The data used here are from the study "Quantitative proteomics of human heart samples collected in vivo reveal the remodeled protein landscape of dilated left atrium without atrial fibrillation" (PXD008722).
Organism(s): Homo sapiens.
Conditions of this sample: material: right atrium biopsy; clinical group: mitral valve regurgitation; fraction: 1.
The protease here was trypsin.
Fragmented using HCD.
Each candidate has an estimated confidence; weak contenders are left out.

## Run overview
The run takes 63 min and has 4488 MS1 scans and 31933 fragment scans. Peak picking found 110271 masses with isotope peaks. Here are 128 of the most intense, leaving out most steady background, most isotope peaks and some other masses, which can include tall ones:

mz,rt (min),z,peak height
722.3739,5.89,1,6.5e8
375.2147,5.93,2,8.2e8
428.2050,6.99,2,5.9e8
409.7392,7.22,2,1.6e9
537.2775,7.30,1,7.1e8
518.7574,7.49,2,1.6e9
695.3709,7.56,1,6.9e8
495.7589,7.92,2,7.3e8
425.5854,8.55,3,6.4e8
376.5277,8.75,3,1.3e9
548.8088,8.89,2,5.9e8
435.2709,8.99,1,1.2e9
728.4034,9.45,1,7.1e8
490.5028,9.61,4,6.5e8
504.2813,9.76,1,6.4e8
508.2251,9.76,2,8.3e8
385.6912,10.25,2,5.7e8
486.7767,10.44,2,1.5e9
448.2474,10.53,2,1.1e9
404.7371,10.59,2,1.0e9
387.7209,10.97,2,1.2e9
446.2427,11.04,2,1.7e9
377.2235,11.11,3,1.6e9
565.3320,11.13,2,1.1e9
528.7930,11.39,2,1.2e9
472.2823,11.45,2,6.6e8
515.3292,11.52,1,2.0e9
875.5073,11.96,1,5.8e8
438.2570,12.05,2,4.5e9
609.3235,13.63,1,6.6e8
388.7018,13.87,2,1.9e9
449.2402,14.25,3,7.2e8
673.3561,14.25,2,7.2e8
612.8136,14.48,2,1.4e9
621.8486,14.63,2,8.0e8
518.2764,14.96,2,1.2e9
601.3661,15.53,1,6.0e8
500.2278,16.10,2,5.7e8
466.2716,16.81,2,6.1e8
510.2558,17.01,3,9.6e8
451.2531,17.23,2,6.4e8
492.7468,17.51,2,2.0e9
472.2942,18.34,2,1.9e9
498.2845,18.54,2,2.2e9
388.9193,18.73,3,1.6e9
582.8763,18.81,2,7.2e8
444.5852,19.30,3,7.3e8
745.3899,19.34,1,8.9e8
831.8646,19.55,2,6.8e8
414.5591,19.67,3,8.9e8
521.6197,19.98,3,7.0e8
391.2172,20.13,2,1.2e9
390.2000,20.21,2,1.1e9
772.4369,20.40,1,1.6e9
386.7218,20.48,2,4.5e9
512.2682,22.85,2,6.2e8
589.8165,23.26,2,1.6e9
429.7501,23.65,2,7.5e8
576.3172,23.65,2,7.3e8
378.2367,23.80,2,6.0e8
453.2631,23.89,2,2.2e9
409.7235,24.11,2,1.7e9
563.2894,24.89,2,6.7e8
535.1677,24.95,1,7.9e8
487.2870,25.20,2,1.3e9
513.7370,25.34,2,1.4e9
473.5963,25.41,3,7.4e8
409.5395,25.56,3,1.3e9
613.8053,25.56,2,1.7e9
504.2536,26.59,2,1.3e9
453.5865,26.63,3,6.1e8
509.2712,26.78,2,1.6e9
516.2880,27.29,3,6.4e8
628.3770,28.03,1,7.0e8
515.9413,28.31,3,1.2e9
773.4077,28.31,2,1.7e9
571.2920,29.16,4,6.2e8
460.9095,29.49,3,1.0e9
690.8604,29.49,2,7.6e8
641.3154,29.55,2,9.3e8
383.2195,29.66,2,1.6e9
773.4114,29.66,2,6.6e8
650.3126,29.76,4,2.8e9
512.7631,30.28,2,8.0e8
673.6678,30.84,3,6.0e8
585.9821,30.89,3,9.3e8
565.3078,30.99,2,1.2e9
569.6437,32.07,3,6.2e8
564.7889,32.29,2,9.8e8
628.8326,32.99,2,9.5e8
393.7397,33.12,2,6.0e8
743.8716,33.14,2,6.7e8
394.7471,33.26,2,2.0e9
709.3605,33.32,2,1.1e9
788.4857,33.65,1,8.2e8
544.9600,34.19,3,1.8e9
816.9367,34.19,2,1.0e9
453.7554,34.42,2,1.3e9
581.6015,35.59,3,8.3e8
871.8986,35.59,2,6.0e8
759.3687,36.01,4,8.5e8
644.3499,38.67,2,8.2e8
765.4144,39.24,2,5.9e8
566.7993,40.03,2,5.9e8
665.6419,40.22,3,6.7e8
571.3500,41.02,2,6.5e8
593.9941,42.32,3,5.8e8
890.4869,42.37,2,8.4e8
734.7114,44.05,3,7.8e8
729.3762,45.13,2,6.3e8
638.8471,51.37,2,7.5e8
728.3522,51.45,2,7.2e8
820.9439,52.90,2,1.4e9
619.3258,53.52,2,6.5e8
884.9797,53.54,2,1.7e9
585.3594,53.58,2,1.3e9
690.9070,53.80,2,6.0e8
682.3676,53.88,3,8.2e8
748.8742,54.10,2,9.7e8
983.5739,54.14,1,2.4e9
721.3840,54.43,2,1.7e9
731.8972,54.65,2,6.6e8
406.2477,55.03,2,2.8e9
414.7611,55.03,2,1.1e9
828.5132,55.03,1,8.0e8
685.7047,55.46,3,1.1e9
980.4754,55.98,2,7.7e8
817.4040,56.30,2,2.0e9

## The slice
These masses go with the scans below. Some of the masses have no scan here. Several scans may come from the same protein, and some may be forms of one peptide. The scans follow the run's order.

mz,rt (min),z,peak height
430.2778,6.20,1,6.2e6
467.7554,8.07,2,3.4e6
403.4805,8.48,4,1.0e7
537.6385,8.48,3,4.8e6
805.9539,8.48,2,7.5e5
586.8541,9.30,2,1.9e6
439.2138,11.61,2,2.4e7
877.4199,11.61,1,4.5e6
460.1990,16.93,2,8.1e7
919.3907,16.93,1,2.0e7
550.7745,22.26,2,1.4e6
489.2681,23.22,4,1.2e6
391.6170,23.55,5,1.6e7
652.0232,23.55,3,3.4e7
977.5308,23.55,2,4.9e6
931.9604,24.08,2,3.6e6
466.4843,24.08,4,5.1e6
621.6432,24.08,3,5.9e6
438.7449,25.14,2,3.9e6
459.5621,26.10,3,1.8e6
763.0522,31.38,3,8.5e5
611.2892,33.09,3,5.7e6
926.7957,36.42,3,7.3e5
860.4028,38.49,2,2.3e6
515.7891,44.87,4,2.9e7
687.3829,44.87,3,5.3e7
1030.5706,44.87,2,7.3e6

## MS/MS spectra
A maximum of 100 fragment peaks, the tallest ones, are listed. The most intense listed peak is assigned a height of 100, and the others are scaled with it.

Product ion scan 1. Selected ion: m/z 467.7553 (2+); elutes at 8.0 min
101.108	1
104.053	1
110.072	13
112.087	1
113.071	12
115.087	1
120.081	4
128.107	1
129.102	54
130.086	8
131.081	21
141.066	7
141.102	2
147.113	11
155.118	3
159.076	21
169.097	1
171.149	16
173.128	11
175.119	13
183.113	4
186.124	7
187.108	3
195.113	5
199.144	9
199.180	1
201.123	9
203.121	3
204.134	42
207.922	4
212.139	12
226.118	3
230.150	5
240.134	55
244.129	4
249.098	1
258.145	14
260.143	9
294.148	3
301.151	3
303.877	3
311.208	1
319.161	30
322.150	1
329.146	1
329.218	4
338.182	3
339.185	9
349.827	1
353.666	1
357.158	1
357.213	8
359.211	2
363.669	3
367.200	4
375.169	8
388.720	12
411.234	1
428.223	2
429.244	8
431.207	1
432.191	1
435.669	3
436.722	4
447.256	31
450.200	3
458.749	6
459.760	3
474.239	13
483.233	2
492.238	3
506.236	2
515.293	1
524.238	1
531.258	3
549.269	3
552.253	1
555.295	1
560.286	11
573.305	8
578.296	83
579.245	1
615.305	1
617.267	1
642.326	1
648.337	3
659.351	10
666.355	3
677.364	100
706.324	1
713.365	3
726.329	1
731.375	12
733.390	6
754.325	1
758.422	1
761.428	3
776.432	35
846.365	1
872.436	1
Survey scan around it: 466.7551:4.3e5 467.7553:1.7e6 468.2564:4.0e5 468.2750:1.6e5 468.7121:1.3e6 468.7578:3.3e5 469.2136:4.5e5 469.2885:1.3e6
Ions assigned:
101.108: imm K
104.053: imm M
129.102: y1-18
130.086: y1-17
131.081: a2
141.066: b2-18
147.113: y1
159.076: b2
171.149: VV-28 internal
173.128: TV-28 internal
183.113: TV-18 internal
186.124: y2-18
187.108: y2-17
199.144: VV internal
201.123: TV internal
204.134: y2
230.150: a3
240.134: b3-18
244.129: KD internal
258.145: b3
260.143: MK internal
301.151: y3-18
319.161: y3
329.218: a4
339.185: y6^2+
357.213: b4
359.211: VMK internal
375.169: MKD internal
388.720: y7^2+
429.244: y4-18
432.191: MKDG internal
447.256: y4
458.749: parent-18^2+
474.239: VMKD internal
560.286: y5-18
578.296: y5
659.351: y6-18
677.364: y6
713.365: b7-18
731.375: b7
758.422: y7-18
776.432: y7
Top candidate: GTVVMKDGK
Estimated probability: 99%
From: NAD(P) transhydrogenase, mitochondrial (NNT, Q13423)

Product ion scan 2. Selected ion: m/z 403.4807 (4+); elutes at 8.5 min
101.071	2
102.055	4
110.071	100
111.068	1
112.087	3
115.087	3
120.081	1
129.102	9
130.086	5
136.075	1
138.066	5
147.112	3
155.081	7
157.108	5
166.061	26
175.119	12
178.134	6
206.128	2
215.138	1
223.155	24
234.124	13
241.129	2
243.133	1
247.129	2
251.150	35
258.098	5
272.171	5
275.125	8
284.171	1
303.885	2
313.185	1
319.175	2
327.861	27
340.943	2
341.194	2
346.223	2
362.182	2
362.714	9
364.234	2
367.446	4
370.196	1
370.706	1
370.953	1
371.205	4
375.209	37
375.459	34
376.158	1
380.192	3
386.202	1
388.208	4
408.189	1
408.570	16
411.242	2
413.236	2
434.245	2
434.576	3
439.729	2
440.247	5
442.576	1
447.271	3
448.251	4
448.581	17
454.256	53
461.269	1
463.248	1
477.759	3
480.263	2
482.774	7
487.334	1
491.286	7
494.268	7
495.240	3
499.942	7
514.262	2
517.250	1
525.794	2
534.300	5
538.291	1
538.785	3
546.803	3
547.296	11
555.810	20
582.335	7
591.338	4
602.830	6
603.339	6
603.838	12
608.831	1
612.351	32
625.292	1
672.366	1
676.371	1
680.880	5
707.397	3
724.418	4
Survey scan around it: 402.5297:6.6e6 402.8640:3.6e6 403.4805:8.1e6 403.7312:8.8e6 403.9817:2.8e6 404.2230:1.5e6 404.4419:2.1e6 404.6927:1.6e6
Ions assigned:
101.071: imm Q
102.055: imm E
110.071: imm H
112.087: imm R-17
157.108: y1-18
175.119: y1
206.128: y3-17^2+
215.138: LE-28 internal
223.155: a2
243.133: LE internal
247.129: HH-28 internal
251.150: b2
272.171: y2
275.125: HH internal
327.861: y8^3+
340.943: y11^4+
341.194: y11^4+ iso1
362.182: HLE-18 internal
362.714: y6^2+
370.196: b3-18
375.209: y12^4+
375.459: y12^4+ iso1
380.192: HLE internal
388.208: b3
408.570: y10^3+
411.242: y3-17
454.256: y11^3+
482.774: y8-17^2+
491.286: y8^2+
499.942: y12^3+
517.250: HHLE internal
546.803: y9-18^2+
547.296: y9-17^2+
555.810: y9^2+
603.838: y10-17^2+
612.351: y10^2+
672.366: y11-17^2+
680.880: y11^2+
707.397: y6-17
724.418: y6
Top candidate: IHHLETRPAQRPR
Estimated probability: 99%
From: Tyrosine 3-monooxygenase (TH, P07101)

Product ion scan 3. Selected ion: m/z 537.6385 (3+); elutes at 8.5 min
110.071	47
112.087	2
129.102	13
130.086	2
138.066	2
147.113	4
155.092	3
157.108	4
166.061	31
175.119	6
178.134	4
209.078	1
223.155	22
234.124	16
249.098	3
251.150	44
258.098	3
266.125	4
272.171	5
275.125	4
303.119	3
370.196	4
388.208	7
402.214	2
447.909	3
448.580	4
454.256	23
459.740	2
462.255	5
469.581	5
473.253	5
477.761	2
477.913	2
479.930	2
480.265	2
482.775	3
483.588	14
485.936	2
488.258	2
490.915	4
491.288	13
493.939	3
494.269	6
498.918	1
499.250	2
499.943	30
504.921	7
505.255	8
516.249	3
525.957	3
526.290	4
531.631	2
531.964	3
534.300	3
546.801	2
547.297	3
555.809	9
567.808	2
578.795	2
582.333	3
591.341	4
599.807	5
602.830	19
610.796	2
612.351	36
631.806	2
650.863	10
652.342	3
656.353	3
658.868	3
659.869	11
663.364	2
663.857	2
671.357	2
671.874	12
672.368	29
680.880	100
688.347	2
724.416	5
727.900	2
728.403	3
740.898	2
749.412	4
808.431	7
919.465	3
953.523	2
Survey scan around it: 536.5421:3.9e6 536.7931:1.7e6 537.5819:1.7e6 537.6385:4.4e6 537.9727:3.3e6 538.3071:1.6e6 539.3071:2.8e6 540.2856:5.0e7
Same neutral mass as scan 2, in a different charge state and at about the same time. The peaks in common include that scan's y2, y6, y8^2+, y9^2+, y10^2+, y11^2+, y11^3+ and y12^3+.
Ions assigned:
110.071: imm H
112.087: imm R-17
157.108: y1-18
175.119: y1
223.155: a2
251.150: b2
272.171: y2
275.125: HH internal
370.196: b3-18
388.208: b3
454.256: y11^3+
482.775: y8-17^2+
491.288: y8^2+
499.943: y12^3+
531.631: parent-18^3+
531.964: parent-17^3+
546.801: y9-18^2+
547.297: y9-17^2+
555.809: y9^2+
612.351: y10^2+
671.874: y11-18^2+
672.368: y11-17^2+
680.880: y11^2+
724.416: y6
740.898: y12-17^2+
749.412: y12^2+
Top candidate: IHHLETRPAQRPR
Estimated probability: 99%
From: Tyrosine 3-monooxygenase (TH, P07101)

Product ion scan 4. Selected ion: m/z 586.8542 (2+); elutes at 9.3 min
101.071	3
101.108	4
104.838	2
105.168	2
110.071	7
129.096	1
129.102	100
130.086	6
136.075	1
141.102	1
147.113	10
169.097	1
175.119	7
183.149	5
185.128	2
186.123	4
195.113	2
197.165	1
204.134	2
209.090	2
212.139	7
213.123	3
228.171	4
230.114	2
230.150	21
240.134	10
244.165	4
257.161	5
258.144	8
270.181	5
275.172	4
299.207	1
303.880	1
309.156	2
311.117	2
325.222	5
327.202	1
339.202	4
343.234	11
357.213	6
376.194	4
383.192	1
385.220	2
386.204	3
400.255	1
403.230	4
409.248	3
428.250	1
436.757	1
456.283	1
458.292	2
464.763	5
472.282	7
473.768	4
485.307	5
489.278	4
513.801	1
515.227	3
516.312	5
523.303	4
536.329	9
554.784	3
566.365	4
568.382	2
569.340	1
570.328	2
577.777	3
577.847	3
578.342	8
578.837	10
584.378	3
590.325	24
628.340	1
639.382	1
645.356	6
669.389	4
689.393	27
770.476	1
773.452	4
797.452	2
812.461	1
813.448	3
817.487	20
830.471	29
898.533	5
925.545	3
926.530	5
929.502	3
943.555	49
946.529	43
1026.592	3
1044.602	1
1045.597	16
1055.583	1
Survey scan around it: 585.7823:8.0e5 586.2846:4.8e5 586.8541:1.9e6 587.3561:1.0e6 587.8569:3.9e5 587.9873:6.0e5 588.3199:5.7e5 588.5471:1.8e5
Ions assigned:
101.071: imm Q
101.108: imm K
129.102: y1-18
130.086: y1-17
147.113: y1
212.139: b2-18
213.123: b2-17
230.150: b2
257.161: y2-18
258.144: y2-17
275.172: y2
299.207: KLG internal
325.222: b3-18
343.234: b3
385.220: y3-18
386.204: y3-17
400.255: b4
403.230: y3
428.250: LGKE internal
472.282: y8^2+
513.801: b9^2+
516.312: y4
536.329: y9^2+
577.847: parent-18^2+
578.342: parent-17^2+
639.382: b6-18
645.356: y5
770.476: b7
773.452: y6
812.461: y7-18
813.448: y7-17
830.471: y7
898.533: b8
925.545: y8-18
926.530: y8-17
943.555: y8
1026.592: b9
Top candidate: TKLGKELQQK
Estimated probability: 99%
From: Rho-associated protein kinase 2 (ROCK2, O75116)

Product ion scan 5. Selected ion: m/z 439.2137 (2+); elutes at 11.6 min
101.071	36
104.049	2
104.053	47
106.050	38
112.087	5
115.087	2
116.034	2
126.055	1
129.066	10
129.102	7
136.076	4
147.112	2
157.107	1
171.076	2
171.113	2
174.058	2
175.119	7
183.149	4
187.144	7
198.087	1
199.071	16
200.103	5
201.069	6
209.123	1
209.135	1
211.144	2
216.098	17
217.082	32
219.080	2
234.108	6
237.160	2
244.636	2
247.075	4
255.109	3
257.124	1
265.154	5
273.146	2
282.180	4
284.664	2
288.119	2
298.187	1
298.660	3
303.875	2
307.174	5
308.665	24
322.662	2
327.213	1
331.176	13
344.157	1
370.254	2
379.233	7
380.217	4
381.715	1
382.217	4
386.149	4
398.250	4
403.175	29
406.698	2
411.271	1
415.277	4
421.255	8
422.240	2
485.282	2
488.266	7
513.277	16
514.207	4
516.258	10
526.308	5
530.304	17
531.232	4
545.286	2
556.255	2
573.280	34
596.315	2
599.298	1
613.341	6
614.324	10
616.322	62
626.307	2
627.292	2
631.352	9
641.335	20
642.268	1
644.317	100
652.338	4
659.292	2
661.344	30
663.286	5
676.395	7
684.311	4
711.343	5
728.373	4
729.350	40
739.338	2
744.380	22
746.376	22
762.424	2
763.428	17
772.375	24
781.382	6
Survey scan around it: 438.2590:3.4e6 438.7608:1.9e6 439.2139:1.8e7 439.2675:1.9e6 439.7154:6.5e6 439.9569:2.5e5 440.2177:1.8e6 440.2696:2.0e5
Ions assigned:
101.071: imm Q
104.053: imm M
106.050: y1
112.087: imm R-17
129.066: GA internal
171.113: IG internal
200.103: AQ internal
216.098: y2-18
217.082: y2-17
219.080: a2
234.108: y2
247.075: b2
257.124: GAQ internal
288.119: y3-17
307.174: y6-18^2+
322.662: b6^2+
327.213: RIG internal
344.157: y4-18
386.149: b3-17
398.250: RIGA internal
403.175: b3
488.266: a4
516.258: b4
545.286: a5
556.255: b5-17
573.280: b5
613.341: y6-18
614.324: y6-17
616.322: a6
626.307: b6-18
627.292: b6-17
631.352: y6
644.317: b6
728.373: y7-18
729.350: y7-17
744.380: a7
746.376: y7
772.375: b7
Top candidate: MDRIGAQS
Estimated probability: 99%
From: Natriuretic peptides A (NPPA, P01160)

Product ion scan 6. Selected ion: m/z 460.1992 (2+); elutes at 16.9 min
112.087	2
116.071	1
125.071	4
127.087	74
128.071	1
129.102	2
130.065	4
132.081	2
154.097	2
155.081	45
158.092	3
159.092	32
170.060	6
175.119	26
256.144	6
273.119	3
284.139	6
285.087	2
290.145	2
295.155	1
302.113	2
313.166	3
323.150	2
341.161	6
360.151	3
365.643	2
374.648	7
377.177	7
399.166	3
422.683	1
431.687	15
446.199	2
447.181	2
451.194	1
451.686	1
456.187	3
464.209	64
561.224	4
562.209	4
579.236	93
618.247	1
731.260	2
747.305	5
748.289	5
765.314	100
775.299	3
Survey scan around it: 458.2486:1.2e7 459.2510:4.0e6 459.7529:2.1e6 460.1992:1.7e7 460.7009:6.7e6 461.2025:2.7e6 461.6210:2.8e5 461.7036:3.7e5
Ions assigned:
112.087: imm R-17
127.087: a2
155.081: b2
158.092: y1-17
159.092: imm W
175.119: y1
256.144: PW-28 internal
273.119: y2-17
284.139: PW internal
290.145: y2
302.113: WD internal
313.166: a3
323.150: b3-18
341.161: b3
360.151: y3-17
374.648: y6-17^2+
377.177: y3
399.166: PWD internal
422.683: y7-18^2+
431.687: y7^2+
446.199: y4-18
447.181: y4-17
451.194: parent-18^2+
451.686: parent-17^2+
456.187: b4
464.209: y4
561.224: y5-18
562.209: y5-17
579.236: y5
747.305: y6-18
748.289: y6-17
765.314: y6
Top candidate: GPWDSSDR
Estimated probability: 99%
From: Natriuretic peptides A (NPPA, P01160)

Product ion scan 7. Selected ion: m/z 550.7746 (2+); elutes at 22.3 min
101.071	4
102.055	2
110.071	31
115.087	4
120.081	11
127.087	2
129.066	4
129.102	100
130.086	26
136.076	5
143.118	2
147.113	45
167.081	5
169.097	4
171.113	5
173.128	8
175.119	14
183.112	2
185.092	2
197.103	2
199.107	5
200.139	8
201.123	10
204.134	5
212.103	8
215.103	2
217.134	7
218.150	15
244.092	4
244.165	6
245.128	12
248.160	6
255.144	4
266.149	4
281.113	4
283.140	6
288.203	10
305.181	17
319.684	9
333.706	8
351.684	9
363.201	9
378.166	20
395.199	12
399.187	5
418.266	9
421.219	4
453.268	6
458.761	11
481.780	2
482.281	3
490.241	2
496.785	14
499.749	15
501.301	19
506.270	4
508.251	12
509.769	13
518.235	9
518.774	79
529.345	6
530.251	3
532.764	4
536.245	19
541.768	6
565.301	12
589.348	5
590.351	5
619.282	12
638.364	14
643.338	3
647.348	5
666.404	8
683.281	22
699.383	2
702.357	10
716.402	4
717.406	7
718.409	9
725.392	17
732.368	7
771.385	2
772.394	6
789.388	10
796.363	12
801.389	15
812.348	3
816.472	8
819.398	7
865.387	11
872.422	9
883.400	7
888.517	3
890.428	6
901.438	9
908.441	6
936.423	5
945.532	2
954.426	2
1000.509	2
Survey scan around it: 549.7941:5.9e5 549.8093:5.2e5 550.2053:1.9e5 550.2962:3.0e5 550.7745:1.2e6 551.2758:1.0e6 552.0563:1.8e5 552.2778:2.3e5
Ions assigned:
101.071: imm Q
110.071: imm H
129.102: y1-18
130.086: y1-17
147.113: y1
200.139: y2-18
201.123: y2-17
218.150: y2
305.181: y3
319.684: y6-64^2+
351.684: y6^2+
363.201: y7-64^2+
395.199: y7^2+
399.187: b4
418.266: y4
501.301: y5-64
508.251: a5
518.235: b5-18
518.774: parent-64^2+
536.245: b5
541.768: parent-18^2+
565.301: y5
619.282: b6-64
638.364: y6-64
683.281: b6
702.357: y6
725.392: y7-64
732.368: b7-64
771.385: y7-18
789.388: y7
796.363: b7
819.398: b8-64
865.387: b8-18
883.400: b8
936.423: b9-18
954.426: b9
Top candidate: [-17.0265]-QSLSHM[+15.9949]LSAK
Estimated probability: 99%
From: Coatomer subunit beta (COPB1, P53618)

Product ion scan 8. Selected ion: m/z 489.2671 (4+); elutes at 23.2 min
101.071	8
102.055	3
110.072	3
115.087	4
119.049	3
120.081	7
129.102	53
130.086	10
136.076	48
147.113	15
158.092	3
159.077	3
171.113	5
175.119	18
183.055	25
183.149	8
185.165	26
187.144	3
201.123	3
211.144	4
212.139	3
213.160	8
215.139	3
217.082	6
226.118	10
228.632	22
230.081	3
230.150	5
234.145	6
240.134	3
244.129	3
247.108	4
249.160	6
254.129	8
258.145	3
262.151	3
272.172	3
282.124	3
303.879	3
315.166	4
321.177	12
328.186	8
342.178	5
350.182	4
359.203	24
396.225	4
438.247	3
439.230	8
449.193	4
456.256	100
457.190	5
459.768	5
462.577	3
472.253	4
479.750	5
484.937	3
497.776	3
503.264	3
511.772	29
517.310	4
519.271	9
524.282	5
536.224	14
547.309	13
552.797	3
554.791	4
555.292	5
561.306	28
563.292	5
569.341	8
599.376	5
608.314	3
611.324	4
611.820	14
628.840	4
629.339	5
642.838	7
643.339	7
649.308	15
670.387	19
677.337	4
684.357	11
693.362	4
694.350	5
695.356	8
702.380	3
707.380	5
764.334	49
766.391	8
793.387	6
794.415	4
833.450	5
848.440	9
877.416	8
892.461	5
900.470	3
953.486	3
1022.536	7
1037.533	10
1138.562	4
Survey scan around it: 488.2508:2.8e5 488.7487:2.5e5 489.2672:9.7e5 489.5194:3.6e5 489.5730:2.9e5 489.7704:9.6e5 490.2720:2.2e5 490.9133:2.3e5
Ions assigned:
101.071: imm Q
102.055: imm E
136.076: imm Y
158.092: y1-17
175.119: y1
212.139: b2-18
228.632: y4^2+
230.150: b2
262.151: y2
342.178: y3-17
359.203: y3
438.247: y4-18
439.230: y4-17
456.256: y4
462.577: b12^3+
503.264: b9-17^2+
511.772: b9^2+
552.797: b10-17^2+
561.306: b10^2+
569.341: y5
608.314: PREPQ internal
642.838: b11^2+
643.339: b11^2+ iso1
670.387: y6
684.357: b12-18^2+
693.362: b12^2+
702.380: PQVYTL internal
707.380: PREPQV internal
833.450: y7
1022.536: b9
Top candidate: TKGQPREPQVYTLPPSR
Estimated probability: 99%
From: Immunoglobulin heavy constant gamma 2 (IGHG2, P01859) (or a close relative)

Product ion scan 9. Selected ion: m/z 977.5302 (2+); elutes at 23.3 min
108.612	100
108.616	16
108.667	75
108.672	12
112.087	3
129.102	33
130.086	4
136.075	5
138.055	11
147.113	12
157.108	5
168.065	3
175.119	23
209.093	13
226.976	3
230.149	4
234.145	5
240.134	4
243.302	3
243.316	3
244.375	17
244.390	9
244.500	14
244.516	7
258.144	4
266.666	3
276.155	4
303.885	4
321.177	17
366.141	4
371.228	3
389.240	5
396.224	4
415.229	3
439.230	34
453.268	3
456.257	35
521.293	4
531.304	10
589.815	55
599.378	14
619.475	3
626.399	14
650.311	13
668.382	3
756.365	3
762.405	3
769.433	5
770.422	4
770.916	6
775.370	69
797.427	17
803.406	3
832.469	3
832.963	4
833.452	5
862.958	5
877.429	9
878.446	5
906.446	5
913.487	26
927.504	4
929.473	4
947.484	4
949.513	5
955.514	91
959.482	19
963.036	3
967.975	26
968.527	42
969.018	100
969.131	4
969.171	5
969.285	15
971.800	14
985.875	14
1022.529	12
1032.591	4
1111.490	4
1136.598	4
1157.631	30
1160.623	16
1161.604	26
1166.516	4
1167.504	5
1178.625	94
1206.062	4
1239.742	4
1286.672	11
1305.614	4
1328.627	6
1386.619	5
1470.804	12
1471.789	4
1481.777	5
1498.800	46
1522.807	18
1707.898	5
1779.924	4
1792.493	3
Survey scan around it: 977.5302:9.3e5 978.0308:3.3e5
The same neutral mass as scan 8, in a different charge state and at about the same time. Shared peaks include scan 8's b2, b9, y1, y4 and y7.
Ions assigned:
112.087: imm R-17
136.075: imm Y
157.108: y1-18
175.119: y1
230.149: b2
415.229: b4
439.230: y4-17
456.257: y4
668.382: b6
769.433: a7
770.422: y13^2+
797.427: b7
833.452: y7
862.958: y15^2+
968.527: parent-18^2+
969.018: parent-17^2+
1022.529: b9
1157.631: y10
1286.672: y11
1470.804: a13
1481.777: b13-17
1498.800: b13
1522.807: y13-17
1707.898: y15-17
1779.924: b16
Top candidate: TKGQPREPQVYTLPPSR
Estimated probability: 98%
From: Immunoglobulin heavy constant gamma 2 (IGHG2, P01859) (or a close relative)

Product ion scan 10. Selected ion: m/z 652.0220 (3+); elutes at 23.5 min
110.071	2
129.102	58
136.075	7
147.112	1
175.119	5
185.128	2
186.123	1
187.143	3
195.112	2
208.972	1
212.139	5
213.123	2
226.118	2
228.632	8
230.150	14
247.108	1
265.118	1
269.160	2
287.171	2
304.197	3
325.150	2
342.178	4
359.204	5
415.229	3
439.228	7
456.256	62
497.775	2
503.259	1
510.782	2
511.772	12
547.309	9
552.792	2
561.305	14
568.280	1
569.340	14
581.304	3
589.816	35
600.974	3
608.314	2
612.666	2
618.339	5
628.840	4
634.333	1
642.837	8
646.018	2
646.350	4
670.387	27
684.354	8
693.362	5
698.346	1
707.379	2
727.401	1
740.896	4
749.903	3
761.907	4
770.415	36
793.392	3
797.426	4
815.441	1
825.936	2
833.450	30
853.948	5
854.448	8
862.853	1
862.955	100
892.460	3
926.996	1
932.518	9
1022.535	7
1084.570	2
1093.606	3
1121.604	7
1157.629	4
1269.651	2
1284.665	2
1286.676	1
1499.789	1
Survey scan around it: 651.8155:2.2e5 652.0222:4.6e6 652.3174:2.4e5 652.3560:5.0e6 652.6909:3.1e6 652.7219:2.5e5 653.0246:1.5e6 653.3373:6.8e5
The same neutral mass as scan 9, at another charge and at about the same time. The peaks in common include scan 9's b9, y1, y4, y7, y10, y11, y13^2+ and y15^2+.
Ions assigned:
136.075: imm Y
175.119: y1
186.123: KG internal
195.112: PP internal
212.139: b2-18
213.123: b2-17
226.118: QP internal
228.632: y4^2+
230.150: b2
247.108: YT-18 internal
265.118: YT internal
269.160: b3-18
287.171: b3
342.178: y3-17
359.204: y3
415.229: b4
439.228: y4-17
456.256: y4
503.259: b9-17^2+
511.772: b9^2+
552.792: b10-17^2+
561.305: b10^2+
569.340: y5
608.314: PREPQ internal
618.339: y16^3+
642.837: b11^2+
646.018: parent-18^3+
646.350: parent-17^3+
670.387: y6
684.354: b12-18^2+
693.362: b12^2+
707.379: PREPQV internal
740.896: b13-18^2+
749.903: b13^2+
761.907: y13-17^2+
770.415: y13^2+
797.426: b7
815.441: y7-18
825.936: y14-17^2+
833.450: y7
853.948: y15-18^2+
854.448: y15-17^2+
862.955: y15^2+
926.996: y16^2+
932.518: y8
1022.535: b9
1093.606: a10
1121.604: b10
1157.629: y10
1269.651: y11-17
1284.665: b11
1286.676: y11
Top candidate: TKGQPREPQVYTLPPSR
Estimated probability: 99%
From: Immunoglobulin heavy constant gamma 2 (IGHG2, P01859) (or a close relative)

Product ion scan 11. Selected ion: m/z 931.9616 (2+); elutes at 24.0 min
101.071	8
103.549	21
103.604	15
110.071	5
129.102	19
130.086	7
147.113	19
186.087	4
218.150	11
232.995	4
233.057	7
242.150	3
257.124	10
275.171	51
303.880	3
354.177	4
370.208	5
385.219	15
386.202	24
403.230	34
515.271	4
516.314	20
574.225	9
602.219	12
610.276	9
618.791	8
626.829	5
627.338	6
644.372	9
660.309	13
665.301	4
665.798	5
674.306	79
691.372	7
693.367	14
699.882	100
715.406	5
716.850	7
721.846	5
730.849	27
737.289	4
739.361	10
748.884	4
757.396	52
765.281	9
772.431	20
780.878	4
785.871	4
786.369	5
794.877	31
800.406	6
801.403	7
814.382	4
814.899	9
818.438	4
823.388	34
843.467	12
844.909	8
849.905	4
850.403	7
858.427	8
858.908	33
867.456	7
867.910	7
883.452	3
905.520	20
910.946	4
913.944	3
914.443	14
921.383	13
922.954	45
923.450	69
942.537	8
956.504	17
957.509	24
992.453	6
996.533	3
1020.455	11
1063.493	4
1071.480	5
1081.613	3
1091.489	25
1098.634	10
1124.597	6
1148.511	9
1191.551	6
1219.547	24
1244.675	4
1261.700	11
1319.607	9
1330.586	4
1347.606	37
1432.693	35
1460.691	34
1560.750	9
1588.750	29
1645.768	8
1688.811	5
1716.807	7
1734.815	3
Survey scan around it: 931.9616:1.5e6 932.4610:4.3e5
Ions assigned:
101.071: imm Q
110.071: imm H
129.102: y1-18
130.086: y1-17
147.113: y1
186.087: QG internal
218.150: y2
242.150: QI internal
257.124: GAQ internal
275.171: y3
370.208: QIQ internal
385.219: y4-18
386.202: y4-17
403.230: y4
516.314: y5
574.225: a5
602.219: b5
610.276: b11^2+
644.372: y6
665.301: b12-18^2+
665.798: b12-17^2+
674.306: b12^2+
691.372: y13-17^2+
699.882: y13^2+
715.406: y7
721.846: b13-18^2+
730.849: b13^2+
737.289: a6
748.884: y14-17^2+
757.396: y14^2+
765.281: b6
772.431: y8
785.871: b14-18^2+
786.369: b14-17^2+
794.877: b14^2+
814.382: b15-18^2+
823.388: b15^2+
843.467: y9
849.905: b16-18^2+
850.403: b16-18^2+ iso1
858.427: y16^2+
858.908: b16^2+
921.383: b7
922.954: parent-18^2+
923.450: parent-17^2+
942.537: y10
992.453: a8
1020.455: b8
1063.493: a9
1081.613: y11-17
1091.489: b9
1098.634: y11
1148.511: b10
1191.551: a11
1219.547: b11
1244.675: y12-17
1261.700: y12
1319.607: a12
1330.586: b12-17
1347.606: b12
1432.693: a13
1460.691: b13
1560.750: a14
1588.750: b14
1645.768: b15
1688.811: a16
1716.807: b16
Top candidate: FSDDHYRVAGAQIQGAK
Estimated probability: 99%
From: NAD(P) transhydrogenase, mitochondrial (NNT, Q13423)

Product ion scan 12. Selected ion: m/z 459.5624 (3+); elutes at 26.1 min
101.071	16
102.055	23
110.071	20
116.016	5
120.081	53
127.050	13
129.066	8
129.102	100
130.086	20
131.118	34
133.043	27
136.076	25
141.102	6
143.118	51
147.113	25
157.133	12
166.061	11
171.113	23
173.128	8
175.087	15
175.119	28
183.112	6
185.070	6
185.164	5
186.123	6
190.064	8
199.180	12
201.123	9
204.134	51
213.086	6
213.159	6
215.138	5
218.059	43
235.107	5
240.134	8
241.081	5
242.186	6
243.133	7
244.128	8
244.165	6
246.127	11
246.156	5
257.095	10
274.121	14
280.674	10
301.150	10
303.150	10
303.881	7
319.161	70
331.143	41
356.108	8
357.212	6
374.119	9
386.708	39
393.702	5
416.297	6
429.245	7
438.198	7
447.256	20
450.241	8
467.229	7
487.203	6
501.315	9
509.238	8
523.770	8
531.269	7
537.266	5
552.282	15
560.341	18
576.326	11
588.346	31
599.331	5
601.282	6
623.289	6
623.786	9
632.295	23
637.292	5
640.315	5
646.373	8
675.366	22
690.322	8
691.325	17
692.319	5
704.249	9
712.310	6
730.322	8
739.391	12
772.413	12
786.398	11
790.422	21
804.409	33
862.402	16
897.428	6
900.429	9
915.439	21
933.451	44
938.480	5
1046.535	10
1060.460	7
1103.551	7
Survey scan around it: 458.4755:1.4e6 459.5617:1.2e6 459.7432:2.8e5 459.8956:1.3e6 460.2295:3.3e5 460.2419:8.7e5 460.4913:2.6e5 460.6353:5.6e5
Ions assigned:
102.055: imm E
129.102: y1-18
130.086: y1-17
133.043: imm C(cam)
147.113: y1
186.123: y2-18
204.134: y2
246.127: a2
274.121: b2
280.674: y5^2+
301.150: y3-18
303.150: a3
319.161: y3
331.143: b3
356.108: EED-18 internal
357.212: DLK internal
374.119: EED internal
393.702: y7-18^2+
429.245: y4-18
447.256: y4
467.229: y8^2+
487.203: LEED internal
523.770: y9^2+
552.282: y10^2+
560.341: y5
623.289: y11-18^2+
623.786: y11-17^2+
632.295: y11^2+
675.366: y6
786.398: y7-18
804.409: y7
915.439: y8-18
933.451: y8
1046.535: y9
1103.551: y10
Top candidate: IC[+57.0215]GLEEDLKN[+0.9840]GK
Estimated probability: 99%
From: Rho-associated protein kinase 2 (ROCK2, O75116)

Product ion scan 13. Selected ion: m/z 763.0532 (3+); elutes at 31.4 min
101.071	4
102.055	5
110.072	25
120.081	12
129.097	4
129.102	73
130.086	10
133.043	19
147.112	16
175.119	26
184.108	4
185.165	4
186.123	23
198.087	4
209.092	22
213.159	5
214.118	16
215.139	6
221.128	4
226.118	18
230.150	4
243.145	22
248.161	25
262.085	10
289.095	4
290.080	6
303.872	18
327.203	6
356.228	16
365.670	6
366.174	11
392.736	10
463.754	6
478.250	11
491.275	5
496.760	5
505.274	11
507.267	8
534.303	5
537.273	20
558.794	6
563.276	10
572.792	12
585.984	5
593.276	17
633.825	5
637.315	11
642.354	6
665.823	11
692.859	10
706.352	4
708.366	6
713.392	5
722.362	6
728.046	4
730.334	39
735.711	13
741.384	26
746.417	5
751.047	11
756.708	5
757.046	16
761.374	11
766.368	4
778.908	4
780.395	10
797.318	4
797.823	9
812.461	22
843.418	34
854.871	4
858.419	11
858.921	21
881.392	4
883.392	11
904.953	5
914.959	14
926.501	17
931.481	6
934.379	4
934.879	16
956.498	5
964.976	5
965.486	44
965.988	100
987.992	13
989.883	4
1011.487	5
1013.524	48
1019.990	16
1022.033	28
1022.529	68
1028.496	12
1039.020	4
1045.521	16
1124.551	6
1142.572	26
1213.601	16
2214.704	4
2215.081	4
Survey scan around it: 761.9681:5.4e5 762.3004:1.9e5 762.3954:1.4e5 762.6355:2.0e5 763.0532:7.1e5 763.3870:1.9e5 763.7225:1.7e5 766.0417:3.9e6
Ions assigned:
102.055: imm E
110.072: imm H
129.102: y1-18
130.086: y1-17
147.112: y1
230.150: a2
248.161: y2
365.670: y6^2+
366.174: IHD internal
463.754: b8^2+
478.250: y4
507.267: y9^2+
537.273: b9^2+
563.276: y10-17^2+
572.792: b10^2+
593.276: y5
637.315: b11^2+
642.354: b5
665.823: b12^2+
713.392: b6
722.362: b13^2+
730.334: y6
741.384: parent-64^3+
756.708: parent-18^3+
757.046: parent-17^3+
778.908: b14^2+
812.461: b7
843.418: y7
904.953: b16^2+
926.501: b8
956.498: y8
1011.487: b18-17^2+
1013.524: y9
1019.990: b18^2+
1124.551: y10-18
1142.572: y10
1213.601: y11
Top candidate: KERVEAVNM[+15.9949]AEGIIHDTETK isolated at M+1
Estimated probability: 99%
From: Stress-70 protein, mitochondrial (HSPA9, P38646)

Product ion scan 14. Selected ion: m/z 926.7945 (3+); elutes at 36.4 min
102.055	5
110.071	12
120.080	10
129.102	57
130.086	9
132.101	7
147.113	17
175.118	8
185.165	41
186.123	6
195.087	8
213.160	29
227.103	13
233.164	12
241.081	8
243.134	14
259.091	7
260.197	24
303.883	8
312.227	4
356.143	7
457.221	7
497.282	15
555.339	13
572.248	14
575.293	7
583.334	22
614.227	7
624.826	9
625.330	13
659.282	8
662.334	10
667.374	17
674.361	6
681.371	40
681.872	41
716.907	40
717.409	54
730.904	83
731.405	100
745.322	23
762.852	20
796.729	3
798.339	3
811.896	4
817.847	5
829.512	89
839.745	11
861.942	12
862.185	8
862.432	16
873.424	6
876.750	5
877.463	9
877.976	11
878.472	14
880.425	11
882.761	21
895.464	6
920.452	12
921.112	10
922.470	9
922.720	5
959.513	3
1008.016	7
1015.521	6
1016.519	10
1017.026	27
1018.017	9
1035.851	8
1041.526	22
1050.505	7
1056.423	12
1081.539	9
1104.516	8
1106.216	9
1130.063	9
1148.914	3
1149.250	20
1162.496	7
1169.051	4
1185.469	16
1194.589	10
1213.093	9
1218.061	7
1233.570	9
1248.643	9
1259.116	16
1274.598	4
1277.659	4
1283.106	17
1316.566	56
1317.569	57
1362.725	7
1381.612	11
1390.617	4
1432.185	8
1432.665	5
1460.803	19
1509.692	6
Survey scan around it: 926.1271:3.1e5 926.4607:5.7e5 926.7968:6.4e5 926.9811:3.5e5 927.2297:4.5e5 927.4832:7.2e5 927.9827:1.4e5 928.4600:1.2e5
Ions assigned:
102.055: imm E
110.071: imm H
132.101: y1
185.165: a2
213.160: b2
243.134: y2-18
312.227: b3
356.143: PEE internal
457.221: PAC[+57.0215]K internal
572.248: PAC[+57.0215]KD internal
614.227: PEEEE internal
681.371: b11^2+
681.872: b11^2+ iso1
730.904: b12^2+
731.405: b12^2+ iso1
745.322: y6
920.452: parent-17^3+
1008.016: b17-17^2+
1016.519: b17^2+
1017.026: b17^2+ iso1
1316.566: y11
1317.569: y11 iso1
1460.803: b12
Top candidate: LVVEEKRPC[+57.0215]LHVPAC[+57.0215]KDPEEEEL isolated at M+2
Estimated probability: 65%
From: Properdin (CFP, P27918), if the peptide is right

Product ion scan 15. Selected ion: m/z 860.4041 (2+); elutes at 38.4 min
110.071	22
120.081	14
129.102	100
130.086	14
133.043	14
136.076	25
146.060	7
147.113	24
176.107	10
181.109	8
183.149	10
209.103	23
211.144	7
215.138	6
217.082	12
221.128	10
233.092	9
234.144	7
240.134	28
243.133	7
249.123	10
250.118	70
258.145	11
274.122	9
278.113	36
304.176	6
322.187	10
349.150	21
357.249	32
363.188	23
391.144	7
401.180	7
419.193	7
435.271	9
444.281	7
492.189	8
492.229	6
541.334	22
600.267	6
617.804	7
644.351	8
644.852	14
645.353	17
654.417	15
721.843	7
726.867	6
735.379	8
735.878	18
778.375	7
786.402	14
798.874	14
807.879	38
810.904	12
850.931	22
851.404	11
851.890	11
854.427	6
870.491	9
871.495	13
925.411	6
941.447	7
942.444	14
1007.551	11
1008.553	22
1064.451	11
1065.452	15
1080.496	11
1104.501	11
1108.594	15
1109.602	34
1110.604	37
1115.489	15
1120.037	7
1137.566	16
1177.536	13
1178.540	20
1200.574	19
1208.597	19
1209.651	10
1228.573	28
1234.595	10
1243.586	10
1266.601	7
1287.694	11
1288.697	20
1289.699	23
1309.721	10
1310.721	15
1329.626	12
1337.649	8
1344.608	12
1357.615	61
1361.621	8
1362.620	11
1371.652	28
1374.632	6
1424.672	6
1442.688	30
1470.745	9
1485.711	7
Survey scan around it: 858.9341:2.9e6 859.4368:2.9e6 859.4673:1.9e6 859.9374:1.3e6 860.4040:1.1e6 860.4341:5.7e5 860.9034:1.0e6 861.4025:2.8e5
Ions assigned:
136.076: imm Y
217.082: y2-18
250.118: a2
278.113: b2
349.150: b3
363.188: y3
492.229: y4
721.843: y12^2+
798.874: b13-18^2+
807.879: b13^2+
851.890: parent-17^2+
925.411: b8
1115.489: b9
1200.574: a10
1228.573: b10
1243.586: y9
1329.626: a11
1357.615: b11
1371.652: y11
1424.672: y12-18
1442.688: y12
1485.711: b12
Top candidate: NYAGAYREW[+3.9949]LEKES
Estimated probability: 90%
From: Thiosulfate:glutathione sulfurtransferase (TSTD1, Q8NFU3)

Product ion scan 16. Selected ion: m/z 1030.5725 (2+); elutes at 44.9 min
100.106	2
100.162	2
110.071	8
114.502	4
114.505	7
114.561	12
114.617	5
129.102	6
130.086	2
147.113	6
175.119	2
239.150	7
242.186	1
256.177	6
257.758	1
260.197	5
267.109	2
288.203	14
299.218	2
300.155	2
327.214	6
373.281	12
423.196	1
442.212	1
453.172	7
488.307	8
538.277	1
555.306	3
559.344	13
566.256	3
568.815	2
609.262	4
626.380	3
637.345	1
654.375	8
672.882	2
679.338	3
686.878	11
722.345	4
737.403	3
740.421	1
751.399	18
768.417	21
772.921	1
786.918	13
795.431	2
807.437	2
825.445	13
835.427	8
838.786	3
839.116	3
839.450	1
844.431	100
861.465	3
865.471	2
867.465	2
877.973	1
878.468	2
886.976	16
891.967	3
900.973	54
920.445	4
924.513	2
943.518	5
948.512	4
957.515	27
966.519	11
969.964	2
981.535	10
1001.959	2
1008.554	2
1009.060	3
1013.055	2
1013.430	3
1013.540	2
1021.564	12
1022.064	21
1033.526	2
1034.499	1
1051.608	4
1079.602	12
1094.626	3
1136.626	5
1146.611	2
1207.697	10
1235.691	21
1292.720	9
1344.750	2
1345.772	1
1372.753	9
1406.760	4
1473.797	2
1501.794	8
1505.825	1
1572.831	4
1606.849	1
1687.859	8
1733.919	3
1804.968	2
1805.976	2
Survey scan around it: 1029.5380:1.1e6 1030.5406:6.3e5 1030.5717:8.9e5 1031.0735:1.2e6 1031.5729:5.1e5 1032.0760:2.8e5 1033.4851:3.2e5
Ions assigned:
110.071: imm H
129.102: y1-18
130.086: y1-17
147.113: y1
239.150: b2-17
242.186: y2-18
256.177: b2
260.197: y2
267.109: HE internal
299.218: a3
300.155: ADL internal
327.214: b3
373.281: y3
423.196: GVHE internal
442.212: PMVN internal
453.172: HEAD internal
488.307: y4
538.277: b5-17
555.306: b5
559.344: y5
568.815: b11^2+
626.380: a6
637.345: b6-17
654.375: b6
686.878: b13^2+
740.421: a7
751.399: b14^2+
768.417: b7
786.918: b15^2+
807.437: y7-18
825.445: y7
835.427: b16-18^2+
844.431: b16^2+
865.471: b8
867.465: y16^2+
891.967: b17-18^2+
900.973: b17^2+
924.513: y8
948.512: b9-18
957.515: b18^2+
966.519: b9
981.535: y9
1021.564: parent-18^2+
1022.064: parent-17^2+
1051.608: a10
1079.602: b10
1094.626: y10
1136.626: b11
1207.697: a12
1235.691: b12
1292.720: y12
1344.750: a13
1372.753: b13
1406.760: y13
1473.797: a14
1501.794: b14
1505.825: y14
1572.831: b15
1687.859: b16
1733.919: y16
1804.968: y17
1805.976: y17 iso1
Top candidate: VRAPMVNPTLGVHEADLLK
Estimated probability: 99%
From: NAD(P) transhydrogenase, mitochondrial (NNT, Q13423)

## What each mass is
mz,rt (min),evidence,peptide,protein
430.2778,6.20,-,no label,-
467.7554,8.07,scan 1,GTVVMKDGK,NNT
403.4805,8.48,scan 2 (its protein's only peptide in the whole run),IHHLETRPAQRPR,TH (rests on one peptide)
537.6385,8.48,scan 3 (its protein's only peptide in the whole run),IHHLETRPAQRPR,TH (rests on one peptide)
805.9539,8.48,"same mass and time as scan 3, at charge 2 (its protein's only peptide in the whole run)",IHHLETRPAQRPR,TH (rests on one peptide)
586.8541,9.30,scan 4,TKLGKELQQK,ROCK2
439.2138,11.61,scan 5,MDRIGAQS,NPPA
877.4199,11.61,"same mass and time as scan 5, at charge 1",MDRIGAQS,NPPA
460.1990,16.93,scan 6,GPWDSSDR,NPPA
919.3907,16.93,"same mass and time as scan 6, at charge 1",GPWDSSDR,NPPA
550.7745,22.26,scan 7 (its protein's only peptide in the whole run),[-17.0265]-QSLSHM[+15.9949]LSAK,COPB1 (rests on one peptide)
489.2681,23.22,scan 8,TKGQPREPQVYTLPPSR,IGHG2 (or a close relative)
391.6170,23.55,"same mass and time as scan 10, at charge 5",TKGQPREPQVYTLPPSR,IGHG2 (or a close relative)
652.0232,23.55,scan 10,TKGQPREPQVYTLPPSR,IGHG2 (or a close relative)
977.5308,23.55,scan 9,TKGQPREPQVYTLPPSR,IGHG2 (or a close relative)
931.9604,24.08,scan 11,FSDDHYRVAGAQIQGAK,NNT
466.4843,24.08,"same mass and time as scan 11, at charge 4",FSDDHYRVAGAQIQGAK,NNT
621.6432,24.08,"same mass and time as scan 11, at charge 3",FSDDHYRVAGAQIQGAK,NNT
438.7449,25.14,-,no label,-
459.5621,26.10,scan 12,IC[+57.0215]GLEEDLKN[+0.9840]GK,ROCK2
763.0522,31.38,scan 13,KERVEAVNM[+15.9949]AEGIIHDTETK isolated at M+1,HSPA9
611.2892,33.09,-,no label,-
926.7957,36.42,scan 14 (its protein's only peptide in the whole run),LVVEEKRPC[+57.0215]LHVPAC[+57.0215]KDPEEEEL isolated at M+2 (uncertain),"CFP, if the peptide is right (rests on one peptide)"
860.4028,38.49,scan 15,NYAGAYREW[+3.9949]LEKES,TSTD1
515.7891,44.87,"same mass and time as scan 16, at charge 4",VRAPMVNPTLGVHEADLLK,NNT
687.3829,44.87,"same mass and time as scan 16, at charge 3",VRAPMVNPTLGVHEADLLK,NNT
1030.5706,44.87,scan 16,VRAPMVNPTLGVHEADLLK,NNT

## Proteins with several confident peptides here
- Scans 1, 11 and 16: 3 peptides of NAD(P) transhydrogenase, mitochondrial (NNT, Q13423). These scans cover residues 101-117, 128-146 and 425-433 of its 1086 residues.
- Scans 4 and 12: 2 peptides of Rho-associated protein kinase 2 (ROCK2, O75116). These scans cover residues 648-659 and 891-900 of its 1388 residues.
- Scans 5 and 6: 2 peptides of Natriuretic peptides A (NPPA, P01160). These scans cover residues 100-107 and 135-142 of its 151 residues.